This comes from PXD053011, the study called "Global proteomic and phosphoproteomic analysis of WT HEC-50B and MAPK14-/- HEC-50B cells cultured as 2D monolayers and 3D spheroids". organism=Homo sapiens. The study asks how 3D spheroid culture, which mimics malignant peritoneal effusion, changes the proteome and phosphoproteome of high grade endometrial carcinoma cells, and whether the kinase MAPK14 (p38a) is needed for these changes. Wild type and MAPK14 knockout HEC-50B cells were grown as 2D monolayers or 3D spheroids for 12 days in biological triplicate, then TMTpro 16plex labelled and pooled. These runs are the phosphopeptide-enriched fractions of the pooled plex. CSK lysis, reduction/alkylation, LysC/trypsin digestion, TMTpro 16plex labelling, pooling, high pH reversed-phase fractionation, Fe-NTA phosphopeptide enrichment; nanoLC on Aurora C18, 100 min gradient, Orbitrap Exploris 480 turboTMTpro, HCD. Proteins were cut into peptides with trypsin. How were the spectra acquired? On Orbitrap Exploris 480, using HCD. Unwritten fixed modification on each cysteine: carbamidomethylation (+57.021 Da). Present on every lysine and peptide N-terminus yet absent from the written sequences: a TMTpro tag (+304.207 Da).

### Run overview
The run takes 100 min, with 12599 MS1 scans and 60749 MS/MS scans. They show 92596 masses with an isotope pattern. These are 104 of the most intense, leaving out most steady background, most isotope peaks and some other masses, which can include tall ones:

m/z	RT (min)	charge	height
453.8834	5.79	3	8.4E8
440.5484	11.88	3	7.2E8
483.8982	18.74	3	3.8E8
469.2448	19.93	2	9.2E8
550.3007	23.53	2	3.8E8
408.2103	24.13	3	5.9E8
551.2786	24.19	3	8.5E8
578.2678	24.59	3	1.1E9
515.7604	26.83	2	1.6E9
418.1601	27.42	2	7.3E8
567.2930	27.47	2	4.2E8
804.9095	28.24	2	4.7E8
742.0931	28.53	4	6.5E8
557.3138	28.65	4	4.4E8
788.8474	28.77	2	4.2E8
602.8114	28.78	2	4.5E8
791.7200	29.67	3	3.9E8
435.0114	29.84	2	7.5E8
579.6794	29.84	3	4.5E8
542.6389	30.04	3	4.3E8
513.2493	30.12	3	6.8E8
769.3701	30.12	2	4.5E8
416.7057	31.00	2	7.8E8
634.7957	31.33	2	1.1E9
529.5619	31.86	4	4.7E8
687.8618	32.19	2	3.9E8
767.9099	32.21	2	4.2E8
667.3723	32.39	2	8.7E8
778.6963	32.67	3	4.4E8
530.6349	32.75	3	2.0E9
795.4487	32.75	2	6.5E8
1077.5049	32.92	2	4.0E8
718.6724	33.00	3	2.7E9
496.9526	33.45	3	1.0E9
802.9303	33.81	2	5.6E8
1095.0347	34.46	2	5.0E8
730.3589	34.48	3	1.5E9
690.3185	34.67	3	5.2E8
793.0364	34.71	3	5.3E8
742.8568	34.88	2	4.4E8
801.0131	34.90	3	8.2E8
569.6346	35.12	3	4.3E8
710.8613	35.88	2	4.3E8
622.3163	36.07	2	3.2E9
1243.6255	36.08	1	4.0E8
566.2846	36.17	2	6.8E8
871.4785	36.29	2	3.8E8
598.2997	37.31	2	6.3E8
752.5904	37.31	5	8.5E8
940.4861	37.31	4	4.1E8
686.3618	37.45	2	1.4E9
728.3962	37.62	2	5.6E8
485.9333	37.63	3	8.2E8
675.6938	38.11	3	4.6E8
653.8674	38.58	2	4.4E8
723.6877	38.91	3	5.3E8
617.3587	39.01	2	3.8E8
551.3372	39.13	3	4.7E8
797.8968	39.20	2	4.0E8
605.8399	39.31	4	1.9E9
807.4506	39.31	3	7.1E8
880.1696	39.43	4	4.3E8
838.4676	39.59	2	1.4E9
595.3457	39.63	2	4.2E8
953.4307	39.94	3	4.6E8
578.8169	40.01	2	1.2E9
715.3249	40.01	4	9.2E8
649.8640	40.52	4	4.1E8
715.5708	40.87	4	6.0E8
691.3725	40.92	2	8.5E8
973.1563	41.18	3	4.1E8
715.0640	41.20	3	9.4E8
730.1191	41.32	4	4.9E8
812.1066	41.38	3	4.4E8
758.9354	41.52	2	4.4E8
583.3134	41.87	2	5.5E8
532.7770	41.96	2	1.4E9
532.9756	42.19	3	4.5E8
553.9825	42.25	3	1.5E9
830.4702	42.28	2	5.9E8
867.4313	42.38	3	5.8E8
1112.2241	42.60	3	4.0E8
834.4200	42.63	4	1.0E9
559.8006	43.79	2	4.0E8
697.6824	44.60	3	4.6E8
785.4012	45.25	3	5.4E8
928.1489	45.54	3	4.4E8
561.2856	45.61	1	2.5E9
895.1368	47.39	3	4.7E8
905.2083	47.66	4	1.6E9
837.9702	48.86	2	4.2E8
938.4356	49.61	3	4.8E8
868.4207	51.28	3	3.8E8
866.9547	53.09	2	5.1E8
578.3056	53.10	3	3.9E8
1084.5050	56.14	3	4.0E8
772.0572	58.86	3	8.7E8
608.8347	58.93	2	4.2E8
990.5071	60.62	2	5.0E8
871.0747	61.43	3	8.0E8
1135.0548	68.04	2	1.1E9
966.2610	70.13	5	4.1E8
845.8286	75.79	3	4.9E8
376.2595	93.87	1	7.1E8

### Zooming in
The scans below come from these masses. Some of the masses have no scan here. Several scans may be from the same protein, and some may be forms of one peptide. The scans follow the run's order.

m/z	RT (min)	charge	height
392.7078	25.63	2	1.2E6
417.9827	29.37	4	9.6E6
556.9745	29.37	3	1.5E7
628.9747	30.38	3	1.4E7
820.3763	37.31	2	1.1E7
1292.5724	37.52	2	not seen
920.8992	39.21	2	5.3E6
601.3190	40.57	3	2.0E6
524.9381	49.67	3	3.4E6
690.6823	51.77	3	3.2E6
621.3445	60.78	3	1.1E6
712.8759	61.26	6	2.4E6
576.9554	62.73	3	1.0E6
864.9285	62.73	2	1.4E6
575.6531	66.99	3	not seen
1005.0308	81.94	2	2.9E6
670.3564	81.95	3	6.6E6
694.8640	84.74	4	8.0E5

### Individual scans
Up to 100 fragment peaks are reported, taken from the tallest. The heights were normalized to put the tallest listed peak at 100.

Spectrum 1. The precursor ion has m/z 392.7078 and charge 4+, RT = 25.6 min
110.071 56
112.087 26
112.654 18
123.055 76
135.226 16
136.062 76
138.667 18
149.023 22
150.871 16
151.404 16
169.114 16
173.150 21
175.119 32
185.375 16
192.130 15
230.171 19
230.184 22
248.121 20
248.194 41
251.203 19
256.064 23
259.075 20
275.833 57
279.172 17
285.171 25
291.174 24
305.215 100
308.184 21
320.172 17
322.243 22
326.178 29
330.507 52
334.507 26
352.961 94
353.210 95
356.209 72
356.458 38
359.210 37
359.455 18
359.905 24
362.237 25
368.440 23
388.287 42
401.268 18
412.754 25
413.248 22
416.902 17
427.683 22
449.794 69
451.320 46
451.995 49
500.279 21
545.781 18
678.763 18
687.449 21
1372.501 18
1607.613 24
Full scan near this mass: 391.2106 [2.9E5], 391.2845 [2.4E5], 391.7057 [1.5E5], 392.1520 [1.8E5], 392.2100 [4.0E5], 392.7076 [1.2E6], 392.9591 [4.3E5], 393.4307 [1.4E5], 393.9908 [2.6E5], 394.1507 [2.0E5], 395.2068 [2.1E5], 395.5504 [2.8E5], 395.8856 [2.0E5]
Peak annotations: no ion series assigned
Possible peptides: no reliable match

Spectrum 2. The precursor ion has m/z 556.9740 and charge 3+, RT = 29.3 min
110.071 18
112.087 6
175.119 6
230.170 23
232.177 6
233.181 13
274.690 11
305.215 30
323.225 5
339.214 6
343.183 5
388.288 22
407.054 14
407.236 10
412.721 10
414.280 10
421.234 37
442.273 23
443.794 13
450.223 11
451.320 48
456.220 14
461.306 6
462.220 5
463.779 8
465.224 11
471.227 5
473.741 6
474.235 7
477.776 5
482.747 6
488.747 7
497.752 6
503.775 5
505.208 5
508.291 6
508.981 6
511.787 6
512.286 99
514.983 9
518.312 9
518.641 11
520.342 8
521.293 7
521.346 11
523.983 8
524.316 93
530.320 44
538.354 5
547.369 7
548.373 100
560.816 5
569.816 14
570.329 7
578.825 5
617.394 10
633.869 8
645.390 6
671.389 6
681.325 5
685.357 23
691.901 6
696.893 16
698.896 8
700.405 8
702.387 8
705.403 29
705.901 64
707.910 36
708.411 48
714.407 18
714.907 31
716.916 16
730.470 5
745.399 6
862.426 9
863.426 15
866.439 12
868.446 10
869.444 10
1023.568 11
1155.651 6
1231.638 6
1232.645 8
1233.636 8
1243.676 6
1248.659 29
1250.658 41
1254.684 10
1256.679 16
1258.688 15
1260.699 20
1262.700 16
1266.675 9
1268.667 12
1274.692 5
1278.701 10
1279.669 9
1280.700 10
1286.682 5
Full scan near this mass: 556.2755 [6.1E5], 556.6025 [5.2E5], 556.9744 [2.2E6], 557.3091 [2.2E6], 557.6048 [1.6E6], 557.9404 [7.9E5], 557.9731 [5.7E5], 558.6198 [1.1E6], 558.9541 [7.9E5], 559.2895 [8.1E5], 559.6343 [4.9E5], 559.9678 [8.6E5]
Peak annotations: {"y1+ +K": 451.320, "y2+ +P": 548.373, "y2++": 274.690, "b1+ +H": 442.273, "b2+ +Q": 570.329, "b3+ +D": 685.357, "b3++": 343.183, "b4++ +R": 421.234, "b5++ +L": 477.776, "y3-H3PO4+": 617.394, "y5-H3PO4++": 443.794, "b4-NH3++": 412.721, "b6-H3PO4+": 1023.568, "b6-H3PO4++": 512.286, "b7-H3PO4++": 560.816, "a1+": 414.280, "precursor-H3PO4+++": 524.316, "immonium H": 110.071, "immonium R-NH3": 112.087, "cleaved tag": 305.215}
Possible peptides:
* HQDRLS[Phospho]PK	99%
Source protein: Isoform 2 of Coiled-coil domain-containing protein 50 (CCDC50, Q8IVM0-2)

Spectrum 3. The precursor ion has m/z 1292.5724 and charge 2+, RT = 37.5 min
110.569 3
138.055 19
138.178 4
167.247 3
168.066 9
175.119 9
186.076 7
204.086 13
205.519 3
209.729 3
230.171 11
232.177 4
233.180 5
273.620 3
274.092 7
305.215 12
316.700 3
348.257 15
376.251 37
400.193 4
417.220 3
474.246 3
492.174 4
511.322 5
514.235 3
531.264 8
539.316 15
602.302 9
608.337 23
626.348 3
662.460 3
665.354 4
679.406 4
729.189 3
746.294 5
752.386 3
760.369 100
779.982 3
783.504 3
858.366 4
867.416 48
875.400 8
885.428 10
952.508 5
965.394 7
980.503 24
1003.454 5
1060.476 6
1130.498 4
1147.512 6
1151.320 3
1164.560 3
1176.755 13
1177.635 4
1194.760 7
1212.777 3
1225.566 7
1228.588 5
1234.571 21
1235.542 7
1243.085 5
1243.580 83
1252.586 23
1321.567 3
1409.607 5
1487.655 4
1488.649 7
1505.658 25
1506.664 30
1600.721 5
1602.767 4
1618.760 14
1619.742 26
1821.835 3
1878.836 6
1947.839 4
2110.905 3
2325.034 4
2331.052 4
Peak annotations: {"y1+ +R": 175.119, "y5+": 417.220, "y6+ +G": 474.246, "y7+ +G": 531.264, "y8+ +A": 602.302, "y10+ +GT": 760.369, "y11+ +N[Deamidated]": 875.400, "y13+ +GA": 1003.454, "y14+ +G": 1060.476, "y15+ +S": 1147.512, "y17+ +SS": 1321.567, "b1+ +A": 376.251, "b2+ +Y": 539.316, "b3+ +S": 626.348, "b6+ +GSD": 885.428, "y5-NH3+": 400.193, "y7-NH3+": 514.235, "y11-NH3+": 858.366, "y19-H3PO4+": 1487.655, "y20-H3PO4+": 1600.721, "b3-H2O+": 608.337, "b4-H2O+": 665.354, "b5-H2O+": 752.386, "b6-H2O+": 867.416, "b7-H2O+": 980.503, "b12-H2O+": 1505.658, "a1+": 348.257, "a2+": 511.322, "precursor-H3PO4++": 1243.085, "cleaved tag": 305.215, "precursor-H3PO4++ isotope": 1243.580, "y19-H3PO4+ isotope": 1488.649, "b12-H2O+ isotope": 1506.664}
Possible peptides:
* AYSGSDLPS[Phospho]SSSGGAN[Deamidated]GTAGGGGGAR via the M+1 peak	90%
Source protein: E3 ubiquitin-protein ligase ZNRF2 (ZNRF2, Q8NHG8)

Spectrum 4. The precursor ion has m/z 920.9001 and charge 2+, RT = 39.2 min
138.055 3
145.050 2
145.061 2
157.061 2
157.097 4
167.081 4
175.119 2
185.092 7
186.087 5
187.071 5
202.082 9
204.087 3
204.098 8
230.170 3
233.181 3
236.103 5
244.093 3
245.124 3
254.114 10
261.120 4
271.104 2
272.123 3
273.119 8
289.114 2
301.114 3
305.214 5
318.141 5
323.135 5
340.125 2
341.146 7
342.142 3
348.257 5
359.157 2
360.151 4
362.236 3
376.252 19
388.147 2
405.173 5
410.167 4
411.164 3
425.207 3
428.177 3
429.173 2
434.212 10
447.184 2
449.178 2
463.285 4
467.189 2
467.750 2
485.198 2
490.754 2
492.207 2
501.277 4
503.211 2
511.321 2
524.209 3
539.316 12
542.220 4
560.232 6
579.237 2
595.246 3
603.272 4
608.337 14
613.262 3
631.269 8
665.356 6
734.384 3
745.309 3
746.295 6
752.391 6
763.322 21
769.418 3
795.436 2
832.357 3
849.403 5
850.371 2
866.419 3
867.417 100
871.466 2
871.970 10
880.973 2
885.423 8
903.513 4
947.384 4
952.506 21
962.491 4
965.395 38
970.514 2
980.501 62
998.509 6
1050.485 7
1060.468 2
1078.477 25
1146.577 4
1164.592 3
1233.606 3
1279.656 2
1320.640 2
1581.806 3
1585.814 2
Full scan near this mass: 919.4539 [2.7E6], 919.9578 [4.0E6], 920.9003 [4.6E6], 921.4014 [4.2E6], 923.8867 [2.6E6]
Peak annotations: {"y2+ +AN": 204.098, "y3+ +G": 261.120, "y4+ +G": 318.141, "y5+ +S": 405.173, "y6+ +S": 492.207, "y7+ +S": 579.237, "b1+ +A": 376.252, "b2+ +Y": 539.316, "b5+ +S[Phospho]GS": 850.371, "b6+ +D": 965.395, "b7+ +L": 1078.477, "y2-H2O+": 186.087, "y2-NH3+": 187.071, "y3-NH3+": 244.093, "y4-NH3+": 301.114, "y5-NH3+": 388.147, "y9-H2O+": 745.309, "y9-NH3+": 746.295, "b3-H3PO4+": 608.337, "b4-H3PO4+": 665.356, "b5-H3PO4+": 752.391, "b5-H2O+": 832.357, "b6-H3PO4+": 867.417, "b6-H2O+": 947.384, "b7-H3PO4+": 980.501, "b7-H2O+": 1060.468, "b9-H3PO4+": 1164.592, "a1+": 348.257, "a2+": 511.321, "a7+": 1050.485, "internal GS": 145.061, "internal PS-CO": 157.097, "internal PS-H2O": 167.081, "internal PS": 185.092, "internal SGG": 202.082, "internal PSS-H2O": 254.114, "internal PSS": 272.123, "internal SGGA": 273.119, "internal SSGG": 289.114, "internal PSSS": 359.157, "internal PSSSSG": 503.211, "cleaved tag": 305.214}
Possible peptides:
* AYS[Phospho]GSDLPSSSSGGAN	55%
* AYSGS[Phospho]DLPSSSSGGAN	45%
These differ only in where the modification sits.
Source protein: E3 ubiquitin-protein ligase ZNRF2 (ZNRF2, Q8NHG8)

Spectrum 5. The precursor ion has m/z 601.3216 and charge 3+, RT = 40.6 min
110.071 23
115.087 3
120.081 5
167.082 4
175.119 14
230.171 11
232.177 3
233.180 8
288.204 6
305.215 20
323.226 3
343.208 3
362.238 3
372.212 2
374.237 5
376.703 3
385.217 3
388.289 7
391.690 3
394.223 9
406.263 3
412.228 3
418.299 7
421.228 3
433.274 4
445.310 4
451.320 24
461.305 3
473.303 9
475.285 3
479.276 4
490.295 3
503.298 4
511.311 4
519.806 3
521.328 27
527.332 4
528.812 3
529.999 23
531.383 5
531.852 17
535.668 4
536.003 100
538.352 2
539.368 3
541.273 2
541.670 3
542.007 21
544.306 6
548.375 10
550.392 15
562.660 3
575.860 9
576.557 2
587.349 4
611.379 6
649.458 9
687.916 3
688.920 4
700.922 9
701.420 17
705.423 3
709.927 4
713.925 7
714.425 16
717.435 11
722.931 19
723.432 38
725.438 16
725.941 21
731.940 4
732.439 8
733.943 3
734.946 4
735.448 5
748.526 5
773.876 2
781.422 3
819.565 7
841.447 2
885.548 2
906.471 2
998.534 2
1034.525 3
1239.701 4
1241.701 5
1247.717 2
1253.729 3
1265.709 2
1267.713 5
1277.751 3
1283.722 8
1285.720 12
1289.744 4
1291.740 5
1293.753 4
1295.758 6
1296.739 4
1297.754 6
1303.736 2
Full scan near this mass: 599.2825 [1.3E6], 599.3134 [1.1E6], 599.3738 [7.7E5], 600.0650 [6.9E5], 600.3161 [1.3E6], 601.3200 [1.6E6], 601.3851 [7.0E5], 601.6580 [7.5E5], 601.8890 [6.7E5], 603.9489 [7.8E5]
Peak annotations: {"y1+ +K": 451.320, "y2+ +V": 550.392, "y3+ +V": 649.458, "y4+ +V": 748.526, "y5+ +A": 819.565, "y7++ +SR": 531.852, "b1+ +T": 406.263, "b2-H3PO4+": 475.285, "cleaved tag": 305.215}
Possible peptides:
* TS[Phospho]S[Phospho]SRAVVVK	55%
* TS[Phospho]SS[Phospho]RAVVVK	20%
* TSS[Phospho]S[Phospho]RAVVVK	10%
* other	15%
These differ only in where the modification sits.
Source protein: Keratin, type II cytoskeletal 8 (KRT8, P05787) (or a close relative)

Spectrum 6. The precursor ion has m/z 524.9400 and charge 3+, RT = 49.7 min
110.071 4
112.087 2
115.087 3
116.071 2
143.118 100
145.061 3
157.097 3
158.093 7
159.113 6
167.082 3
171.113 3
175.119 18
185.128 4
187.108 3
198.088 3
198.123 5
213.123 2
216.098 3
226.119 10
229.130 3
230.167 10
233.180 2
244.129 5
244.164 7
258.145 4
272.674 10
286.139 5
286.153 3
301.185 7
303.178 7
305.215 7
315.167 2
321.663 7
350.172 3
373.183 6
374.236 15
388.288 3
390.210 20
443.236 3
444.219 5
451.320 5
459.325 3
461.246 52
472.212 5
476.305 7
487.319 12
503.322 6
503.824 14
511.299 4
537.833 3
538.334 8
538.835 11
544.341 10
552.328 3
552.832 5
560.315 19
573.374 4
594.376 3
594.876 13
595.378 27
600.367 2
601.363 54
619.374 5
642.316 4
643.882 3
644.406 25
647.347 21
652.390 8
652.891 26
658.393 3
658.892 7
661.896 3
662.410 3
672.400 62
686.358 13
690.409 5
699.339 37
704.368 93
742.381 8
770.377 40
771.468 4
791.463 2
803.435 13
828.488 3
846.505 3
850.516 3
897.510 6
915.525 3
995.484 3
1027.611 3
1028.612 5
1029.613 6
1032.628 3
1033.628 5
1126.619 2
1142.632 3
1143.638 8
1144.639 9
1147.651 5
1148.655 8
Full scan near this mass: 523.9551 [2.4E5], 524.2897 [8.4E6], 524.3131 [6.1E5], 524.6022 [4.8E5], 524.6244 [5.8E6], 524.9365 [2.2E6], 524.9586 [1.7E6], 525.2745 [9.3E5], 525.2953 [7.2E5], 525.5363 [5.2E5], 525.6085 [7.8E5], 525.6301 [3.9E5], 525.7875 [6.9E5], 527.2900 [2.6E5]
Peak annotations: {"y1+ +R": 175.119, "y3+ +GA": 303.178, "y4+ +S": 390.210, "y5+ +A": 461.246, "y6+ +V": 560.315, "y7+ +S": 647.347, "y8+ +G": 704.368, "y9+ +V": 803.435, "b1+ +S[Phospho]": 472.212, "b3+ +LG": 642.316, "b4+ +G": 699.339, "b5+ +A": 770.377, "y1-NH3+": 158.093, "y2-NH3+": 229.130, "y3-NH3+": 286.153, "y4-NH3+": 373.183, "y5-H2O+": 443.236, "y8-H2O+": 686.358, "b2-H3PO4+": 487.319, "b3-H3PO4+": 544.341, "b4-H3PO4+": 601.363, "b5-H3PO4+": 672.400, "b6-H3PO4+": 771.468, "b7-H3PO4+": 828.488, "b8-H3PO4+": 915.525, "b8-H2O+": 995.484, "a1+": 444.219, "a5+": 742.381, "internal LG-CO": 143.118, "internal GS": 145.061, "internal VG": 157.097, "internal SV-CO": 159.113, "internal LG": 171.113, "internal SV": 187.108, "internal ASG-H2O": 198.088, "internal ASG": 216.098, "internal VGS-H2O": 226.119, "internal VGS": 244.129, "internal SVA": 258.145, "internal AVGS": 315.167, "immonium R-NH3": 112.087, "cleaved tag": 305.215}
Possible peptides:
* S[Phospho]LGGAVGSVASGAR	99%
Source protein: E3 ubiquitin-protein ligase ZNRF2 (ZNRF2, Q8NHG8)

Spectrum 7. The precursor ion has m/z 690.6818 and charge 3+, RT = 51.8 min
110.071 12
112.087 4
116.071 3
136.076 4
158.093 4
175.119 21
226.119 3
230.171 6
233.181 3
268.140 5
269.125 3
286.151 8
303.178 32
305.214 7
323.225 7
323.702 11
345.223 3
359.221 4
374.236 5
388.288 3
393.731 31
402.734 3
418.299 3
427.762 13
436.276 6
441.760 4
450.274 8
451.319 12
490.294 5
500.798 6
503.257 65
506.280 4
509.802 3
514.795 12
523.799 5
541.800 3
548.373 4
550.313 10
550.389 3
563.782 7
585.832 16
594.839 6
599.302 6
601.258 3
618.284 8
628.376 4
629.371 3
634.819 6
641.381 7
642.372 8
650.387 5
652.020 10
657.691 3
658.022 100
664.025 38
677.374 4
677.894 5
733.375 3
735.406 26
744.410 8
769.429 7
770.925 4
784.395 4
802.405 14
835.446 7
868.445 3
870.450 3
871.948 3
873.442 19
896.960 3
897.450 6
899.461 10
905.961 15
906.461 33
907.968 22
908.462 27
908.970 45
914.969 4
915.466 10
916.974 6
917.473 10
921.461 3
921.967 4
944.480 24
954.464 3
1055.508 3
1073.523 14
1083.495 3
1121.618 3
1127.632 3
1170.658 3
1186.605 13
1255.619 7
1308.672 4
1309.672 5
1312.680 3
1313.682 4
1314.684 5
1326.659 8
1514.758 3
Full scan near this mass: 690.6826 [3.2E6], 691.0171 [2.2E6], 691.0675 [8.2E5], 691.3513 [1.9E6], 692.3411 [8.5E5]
Peak annotations: {"y1+ +R": 175.119, "y2+ +Q": 303.178, "y4+ +AE": 503.257, "y5+ +D": 618.284, "y7+ +IA": 802.405, "y8+ +A": 873.442, "y9+ +A": 944.480, "y10+ +E": 1073.523, "y11+ +L": 1186.605, "b2+ +GQ": 490.294, "b3++ +R": 323.702, "b4++ +A": 359.221, "b7++ +S[Phospho]LE": 563.782, "b8++ +A": 599.302, "b9++ +A": 634.819, "b12++ +IAD": 784.395, "y1-NH3+": 158.093, "y2-NH3+": 286.151, "y5-NH3+": 601.258, "y10-H2O+": 1055.508, "y12-H3PO4+": 1255.619, "y13-H3PO4+": 1326.659, "b3-NH3+": 629.371, "b5-H3PO4++": 393.731, "b6-H3PO4++": 450.274, "b7-H3PO4++": 514.795, "b8-H3PO4++": 550.313, "b9-H3PO4+": 1170.658, "b9-H3PO4++": 585.832, "b10-H3PO4++": 642.372, "b11-H3PO4++": 677.894, "b12-H3PO4++": 735.406, "b13-H3PO4++": 770.925, "b14-H3PO4++": 835.446, "precursor-H3PO4+++": 658.022, "immonium R-NH3": 112.087, "cleaved tag": 305.214}
Possible peptides:
* GQRAS[Phospho]LEAAIADAEQR	99%
Source protein: Keratin, type II cytoskeletal 8 (KRT8, P05787) (or a close relative)

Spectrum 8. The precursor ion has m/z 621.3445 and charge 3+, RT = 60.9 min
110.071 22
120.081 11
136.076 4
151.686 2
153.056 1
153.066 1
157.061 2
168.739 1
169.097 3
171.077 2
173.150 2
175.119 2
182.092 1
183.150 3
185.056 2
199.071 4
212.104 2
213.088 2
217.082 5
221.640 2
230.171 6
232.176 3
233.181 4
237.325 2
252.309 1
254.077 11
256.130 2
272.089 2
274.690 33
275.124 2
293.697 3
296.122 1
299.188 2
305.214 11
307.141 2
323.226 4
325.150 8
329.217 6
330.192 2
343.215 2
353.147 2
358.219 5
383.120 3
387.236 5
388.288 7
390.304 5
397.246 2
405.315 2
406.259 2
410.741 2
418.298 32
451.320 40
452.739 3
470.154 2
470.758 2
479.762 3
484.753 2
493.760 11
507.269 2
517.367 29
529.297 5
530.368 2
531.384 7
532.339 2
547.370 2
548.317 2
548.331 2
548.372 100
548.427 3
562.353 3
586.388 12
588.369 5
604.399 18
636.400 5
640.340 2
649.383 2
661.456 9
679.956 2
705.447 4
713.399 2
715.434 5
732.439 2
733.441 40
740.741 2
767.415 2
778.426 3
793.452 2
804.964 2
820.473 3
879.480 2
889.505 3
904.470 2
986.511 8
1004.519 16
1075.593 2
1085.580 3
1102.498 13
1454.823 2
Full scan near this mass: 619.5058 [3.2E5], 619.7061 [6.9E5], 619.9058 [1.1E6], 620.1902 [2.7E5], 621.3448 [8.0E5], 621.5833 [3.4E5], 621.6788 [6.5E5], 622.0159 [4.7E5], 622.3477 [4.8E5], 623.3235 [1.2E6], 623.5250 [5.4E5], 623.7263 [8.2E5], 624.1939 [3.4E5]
Peak annotations: {"y1+ +K": 451.320, "y2+ +P": 548.372, "y2++": 274.690, "y3+ +L": 661.456, "b1+ +L": 418.298, "b2+ +V": 517.367, "b3+ +S": 604.399, "b4+ +E": 733.441, "b5+ +S": 820.473, "b7+ +S[Phospho]D": 1102.498, "b3-H2O+": 586.388, "b4-H2O+": 715.434, "b7-H3PO4+": 1004.519, "a1+": 390.304, "a4+": 705.447, "internal SE-H2O": 199.071, "internal SE": 217.082, "cleaved tag": 305.214}
Possible peptides:
* LVSESS[Phospho]DVLPK	98%
Source protein: Keratin, type II cytoskeletal 8 (KRT8, P05787) (or a close relative)

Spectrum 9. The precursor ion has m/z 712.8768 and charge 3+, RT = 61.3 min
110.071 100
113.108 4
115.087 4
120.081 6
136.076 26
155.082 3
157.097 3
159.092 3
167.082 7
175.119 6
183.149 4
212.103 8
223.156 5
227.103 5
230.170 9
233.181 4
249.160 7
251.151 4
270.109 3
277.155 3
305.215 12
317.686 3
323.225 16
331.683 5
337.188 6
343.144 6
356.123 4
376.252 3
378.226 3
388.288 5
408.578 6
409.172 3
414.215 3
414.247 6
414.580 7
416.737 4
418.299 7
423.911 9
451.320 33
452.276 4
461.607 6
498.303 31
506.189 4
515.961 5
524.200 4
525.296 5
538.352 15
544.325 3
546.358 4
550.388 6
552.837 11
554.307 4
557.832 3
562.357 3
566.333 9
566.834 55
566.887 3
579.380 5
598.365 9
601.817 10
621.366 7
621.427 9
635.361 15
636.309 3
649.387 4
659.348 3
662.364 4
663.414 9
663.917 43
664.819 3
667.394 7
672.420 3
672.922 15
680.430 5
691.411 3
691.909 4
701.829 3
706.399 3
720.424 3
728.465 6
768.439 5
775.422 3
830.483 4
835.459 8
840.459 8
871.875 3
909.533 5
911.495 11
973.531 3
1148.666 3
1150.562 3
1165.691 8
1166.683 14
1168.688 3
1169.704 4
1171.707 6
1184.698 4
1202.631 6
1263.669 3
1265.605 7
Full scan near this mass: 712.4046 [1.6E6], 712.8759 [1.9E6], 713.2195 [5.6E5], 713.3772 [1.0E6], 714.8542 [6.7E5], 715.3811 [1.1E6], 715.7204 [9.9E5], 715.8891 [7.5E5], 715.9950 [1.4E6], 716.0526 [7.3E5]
Peak annotations: no ion series assigned
Possible peptides: no reliable match

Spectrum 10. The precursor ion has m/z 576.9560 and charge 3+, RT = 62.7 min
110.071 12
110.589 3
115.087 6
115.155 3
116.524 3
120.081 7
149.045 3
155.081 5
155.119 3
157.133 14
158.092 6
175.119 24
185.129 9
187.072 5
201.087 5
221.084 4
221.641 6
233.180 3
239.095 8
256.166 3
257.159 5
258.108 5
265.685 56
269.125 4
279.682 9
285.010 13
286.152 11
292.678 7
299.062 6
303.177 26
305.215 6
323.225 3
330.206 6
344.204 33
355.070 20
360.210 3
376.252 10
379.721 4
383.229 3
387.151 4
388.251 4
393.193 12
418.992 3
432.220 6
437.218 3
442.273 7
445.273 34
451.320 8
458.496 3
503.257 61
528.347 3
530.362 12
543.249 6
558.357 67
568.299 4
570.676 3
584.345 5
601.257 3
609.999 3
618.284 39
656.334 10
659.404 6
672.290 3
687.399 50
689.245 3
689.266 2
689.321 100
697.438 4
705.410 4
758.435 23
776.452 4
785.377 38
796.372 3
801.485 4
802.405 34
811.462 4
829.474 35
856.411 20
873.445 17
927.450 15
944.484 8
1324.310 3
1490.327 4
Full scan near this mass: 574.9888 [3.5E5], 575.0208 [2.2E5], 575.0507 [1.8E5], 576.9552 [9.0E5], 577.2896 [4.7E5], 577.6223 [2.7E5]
Relative to scan 7, the neutral mass is about 341.18 Da lighter. Shared peaks include scan 7's y1+, y2+, y4+, y5+, y7+, y8+ and y9+.
Peak annotations: {"y1+ +R": 175.119, "y2+ +Q": 303.177, "y3+ +E": 432.220, "y4+ +A": 503.257, "y5+ +D": 618.284, "y6+ +A": 689.321, "y7+ +I": 802.405, "y8+ +A": 873.445, "y9+ +A": 944.484, "b1+ +A": 376.252, "b2+ +S[Phospho]": 543.249, "b3+ +L": 656.334, "b4+ +E": 785.377, "b5+ +A": 856.411, "b6+ +A": 927.450, "y1-NH3+": 158.092, "y2-NH3+": 286.152, "y5-NH3+": 601.257, "y6-NH3+": 672.290, "y7-NH3++": 393.193, "b2-H3PO4+": 445.273, "b3-H3PO4+": 558.357, "b4-H3PO4+": 687.399, "b5-H3PO4+": 758.435, "b6-H3PO4+": 829.474, "internal AI-CO": 157.133, "internal AI": 185.129, "internal AD": 187.072, "internal EA": 201.087, "internal AAI": 256.166, "internal EQ": 258.108, "internal ADAE": 387.151, "cleaved tag": 305.215}
Possible peptides:
* AS[Phospho]LEAAIADAEQR	99%
Source protein: Keratin, type II cytoskeletal 8 (KRT8, P05787) (or a close relative)

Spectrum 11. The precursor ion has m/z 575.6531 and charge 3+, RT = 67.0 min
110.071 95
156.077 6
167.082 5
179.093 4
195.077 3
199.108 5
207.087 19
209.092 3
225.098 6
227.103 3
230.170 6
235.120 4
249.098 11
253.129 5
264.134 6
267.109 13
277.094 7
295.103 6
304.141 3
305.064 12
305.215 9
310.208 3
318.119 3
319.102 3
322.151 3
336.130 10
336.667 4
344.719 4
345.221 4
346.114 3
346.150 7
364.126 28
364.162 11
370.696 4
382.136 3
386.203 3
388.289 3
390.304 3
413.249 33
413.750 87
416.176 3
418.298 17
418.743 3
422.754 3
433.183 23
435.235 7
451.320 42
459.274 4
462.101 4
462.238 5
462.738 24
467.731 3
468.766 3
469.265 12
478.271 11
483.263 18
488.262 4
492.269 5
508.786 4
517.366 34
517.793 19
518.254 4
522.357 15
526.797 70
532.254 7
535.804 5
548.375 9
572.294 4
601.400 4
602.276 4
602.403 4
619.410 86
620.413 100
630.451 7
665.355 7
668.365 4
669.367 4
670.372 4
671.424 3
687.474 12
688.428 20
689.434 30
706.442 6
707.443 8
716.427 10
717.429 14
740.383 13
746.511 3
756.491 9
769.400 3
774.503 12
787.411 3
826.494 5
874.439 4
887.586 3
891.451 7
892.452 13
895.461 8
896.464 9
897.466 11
Peak annotations: {"y1+ +H": 156.077, "y2+ +P": 253.129, "y4++ +LS[Phospho]": 267.109, "b1+ +L": 418.298, "b2+ +V": 517.366, "b3+ +I": 630.451, "b4+ +G": 687.474, "b5+ +S": 774.503, "b6+ +L": 887.586, "y2-H2O+": 235.120, "y3-H3PO4+": 322.151, "y4-H3PO4+": 435.235, "y5-H3PO4+": 572.294, "y7-H3PO4+": 740.383, "y7-H3PO4++": 370.696, "b5-H2O+": 756.491, "a1+": 390.304, "a5+": 746.511, "immonium H": 110.071, "cleaved tag": 305.215}
Possible peptides:
* LVIGSLPAHLS[Phospho]PH	99%
Source protein: E3 ubiquitin-protein ligase ZNRF2 (ZNRF2, Q8NHG8)

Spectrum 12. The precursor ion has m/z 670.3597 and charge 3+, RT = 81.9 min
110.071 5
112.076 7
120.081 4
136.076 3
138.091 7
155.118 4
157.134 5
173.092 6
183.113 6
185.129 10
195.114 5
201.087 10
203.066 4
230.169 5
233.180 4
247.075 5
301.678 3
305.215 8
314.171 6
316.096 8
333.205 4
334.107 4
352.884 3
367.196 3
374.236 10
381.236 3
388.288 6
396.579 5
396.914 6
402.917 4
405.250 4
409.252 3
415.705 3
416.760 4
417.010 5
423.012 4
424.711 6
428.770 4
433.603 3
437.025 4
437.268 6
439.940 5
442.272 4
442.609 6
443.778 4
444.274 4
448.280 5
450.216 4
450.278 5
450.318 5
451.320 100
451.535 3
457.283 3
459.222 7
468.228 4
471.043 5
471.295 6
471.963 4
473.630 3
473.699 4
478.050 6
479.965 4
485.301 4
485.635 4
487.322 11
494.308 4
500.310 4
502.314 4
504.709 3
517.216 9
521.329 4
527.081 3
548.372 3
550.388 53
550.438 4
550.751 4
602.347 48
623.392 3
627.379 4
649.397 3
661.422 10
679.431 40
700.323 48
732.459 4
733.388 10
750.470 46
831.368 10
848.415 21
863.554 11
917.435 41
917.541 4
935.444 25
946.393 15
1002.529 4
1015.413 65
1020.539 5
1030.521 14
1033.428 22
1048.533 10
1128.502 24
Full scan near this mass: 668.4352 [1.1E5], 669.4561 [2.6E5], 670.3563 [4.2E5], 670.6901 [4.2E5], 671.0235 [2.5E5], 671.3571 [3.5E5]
Peak annotations: {"y1+ +K": 451.320, "y2+ +V": 550.388, "y3+ +E": 679.431, "y4+ +A": 750.470, "y5+ +I": 863.554, "b3+ +S[Phospho]LD": 700.323, "b4+ +M": 831.368, "b5+ +D": 946.393, "b6+ +S": 1033.428, "y3-H2O+": 661.422, "y4-H2O+": 732.459, "b2-H3PO4+": 487.322, "b3-H3PO4+": 602.347, "b4-H3PO4+": 733.388, "b5-H3PO4+": 848.415, "b6-H3PO4+": 935.444, "b6-H2O+": 1015.413, "b7-H3PO4+": 1048.533, "b7-H2O+": 1128.502, "internal IA-CO": 157.134, "internal AE-CO": 173.092, "internal IA": 185.129, "internal AE": 201.087, "internal DS": 203.066, "internal DM": 247.075, "internal IAE": 314.171, "internal MDS-H2O": 316.096, "internal MDS": 334.107, "cleaved tag": 305.215}
Possible peptides:
* S[Phospho]LDMDSIIAEVK	90%
Source protein: Keratin, type II cytoskeletal 8 (KRT8, P05787) (or a close relative)

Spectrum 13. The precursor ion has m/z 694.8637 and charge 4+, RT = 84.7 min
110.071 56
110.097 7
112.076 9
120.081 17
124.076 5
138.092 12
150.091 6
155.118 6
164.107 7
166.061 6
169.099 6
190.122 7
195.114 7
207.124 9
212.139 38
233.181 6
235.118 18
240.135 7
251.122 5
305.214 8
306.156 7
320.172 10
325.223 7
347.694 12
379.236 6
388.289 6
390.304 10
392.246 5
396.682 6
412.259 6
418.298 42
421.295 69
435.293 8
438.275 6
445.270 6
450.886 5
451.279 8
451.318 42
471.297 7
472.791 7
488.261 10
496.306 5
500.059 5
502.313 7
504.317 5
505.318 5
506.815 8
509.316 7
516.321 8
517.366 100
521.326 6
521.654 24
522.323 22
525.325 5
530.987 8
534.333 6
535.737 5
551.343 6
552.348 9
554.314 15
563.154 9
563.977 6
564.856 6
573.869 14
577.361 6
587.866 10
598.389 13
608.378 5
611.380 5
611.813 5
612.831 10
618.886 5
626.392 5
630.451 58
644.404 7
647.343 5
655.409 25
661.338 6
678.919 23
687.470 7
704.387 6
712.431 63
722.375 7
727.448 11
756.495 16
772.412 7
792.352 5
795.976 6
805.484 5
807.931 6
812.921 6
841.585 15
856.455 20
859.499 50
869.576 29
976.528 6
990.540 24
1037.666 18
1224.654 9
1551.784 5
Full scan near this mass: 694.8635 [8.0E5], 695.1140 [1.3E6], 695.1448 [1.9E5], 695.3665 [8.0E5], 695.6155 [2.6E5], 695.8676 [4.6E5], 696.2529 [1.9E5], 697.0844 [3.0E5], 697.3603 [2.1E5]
Relative to scan 11, the neutral mass is about 1051.49 Da heavier. Shared peaks include scan 11's b1+, b2+, b3+ and b4+.
Peak annotations: {"y1+ +K": 451.318, "y2+ +F": 598.389, "y3+ +G": 655.409, "y4+ +G": 712.431, "y5+ +F": 859.499, "y6+ +M": 990.540, "y8+ +PH": 1224.654, "y8++": 612.831, "b1+ +L": 418.298, "b2+ +V": 517.366, "b3+ +I": 630.451, "b4+ +G": 687.470, "y9-H3PO4++": 647.343, "y11-H3PO4++": 772.412, "y12-H3PO4++": 807.931, "y13-H3PO4++": 856.455, "b5-H3PO4+": 756.495, "b6-H3PO4+": 869.576, "b8-H3PO4+": 1037.666, "b9-H3PO4++": 587.866, "b10-H3PO4++": 644.404, "a1+": 390.304, "internal PH-CO": 207.124, "internal PH": 235.118, "internal PAH": 306.156, "immonium H": 110.071, "immonium F": 120.081, "cleaved tag": 305.214}
Possible peptides:
* LVIGS[Phospho]LPAHLS[Phospho]PHMFGGFK	99%
Source protein: E3 ubiquitin-protein ligase ZNRF2 (ZNRF2, Q8NHG8)

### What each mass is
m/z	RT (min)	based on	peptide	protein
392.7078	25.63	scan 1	unknown	-
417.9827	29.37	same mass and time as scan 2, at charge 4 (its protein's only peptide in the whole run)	HQDRLS[Phospho]PK	CCDC50 (rests on one peptide)
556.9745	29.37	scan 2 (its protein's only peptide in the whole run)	HQDRLS[Phospho]PK	CCDC50 (rests on one peptide)
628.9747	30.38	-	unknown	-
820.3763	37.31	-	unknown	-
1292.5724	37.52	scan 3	AYSGSDLPS[Phospho]SSSGGAN[Deamidated]GTAGGGGGAR via the M+1 peak	ZNRF2
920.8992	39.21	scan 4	AYS[Phospho]GSDLPSSSSGGAN (site uncertain)	ZNRF2
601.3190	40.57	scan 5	TS[Phospho]S[Phospho]SRAVVVK (site uncertain)	KRT8 (or a close relative)
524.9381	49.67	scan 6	S[Phospho]LGGAVGSVASGAR	ZNRF2
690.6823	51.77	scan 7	GQRAS[Phospho]LEAAIADAEQR	KRT8 (or a close relative)
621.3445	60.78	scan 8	LVSESS[Phospho]DVLPK	KRT8 (or a close relative)
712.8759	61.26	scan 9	unknown	-
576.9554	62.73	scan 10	AS[Phospho]LEAAIADAEQR	KRT8 (or a close relative)
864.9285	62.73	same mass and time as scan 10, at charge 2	AS[Phospho]LEAAIADAEQR	KRT8 (or a close relative)
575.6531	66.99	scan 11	LVIGSLPAHLS[Phospho]PH	ZNRF2
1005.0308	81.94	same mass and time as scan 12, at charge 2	S[Phospho]LDMDSIIAEVK	KRT8 (or a close relative)
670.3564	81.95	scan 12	S[Phospho]LDMDSIIAEVK	KRT8 (or a close relative)
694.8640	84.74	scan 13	LVIGS[Phospho]LPAHLS[Phospho]PHMFGGFK	ZNRF2

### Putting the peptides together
- Scans 3, 4, 6, 11 and 13: 5 peptides of E3 ubiquitin-protein ligase ZNRF2 (ZNRF2, Q8NHG8). These scans cover residues 17-42, 82-95 and 141-159 of its 242 residues.
- Scans 5, 7, 8, 10 and 12: 5 peptides of Keratin, type II cytoskeletal 8 (KRT8, P05787). These scans cover residues 253-264, 326-341, 455-464 and 473-483 of its 483 residues.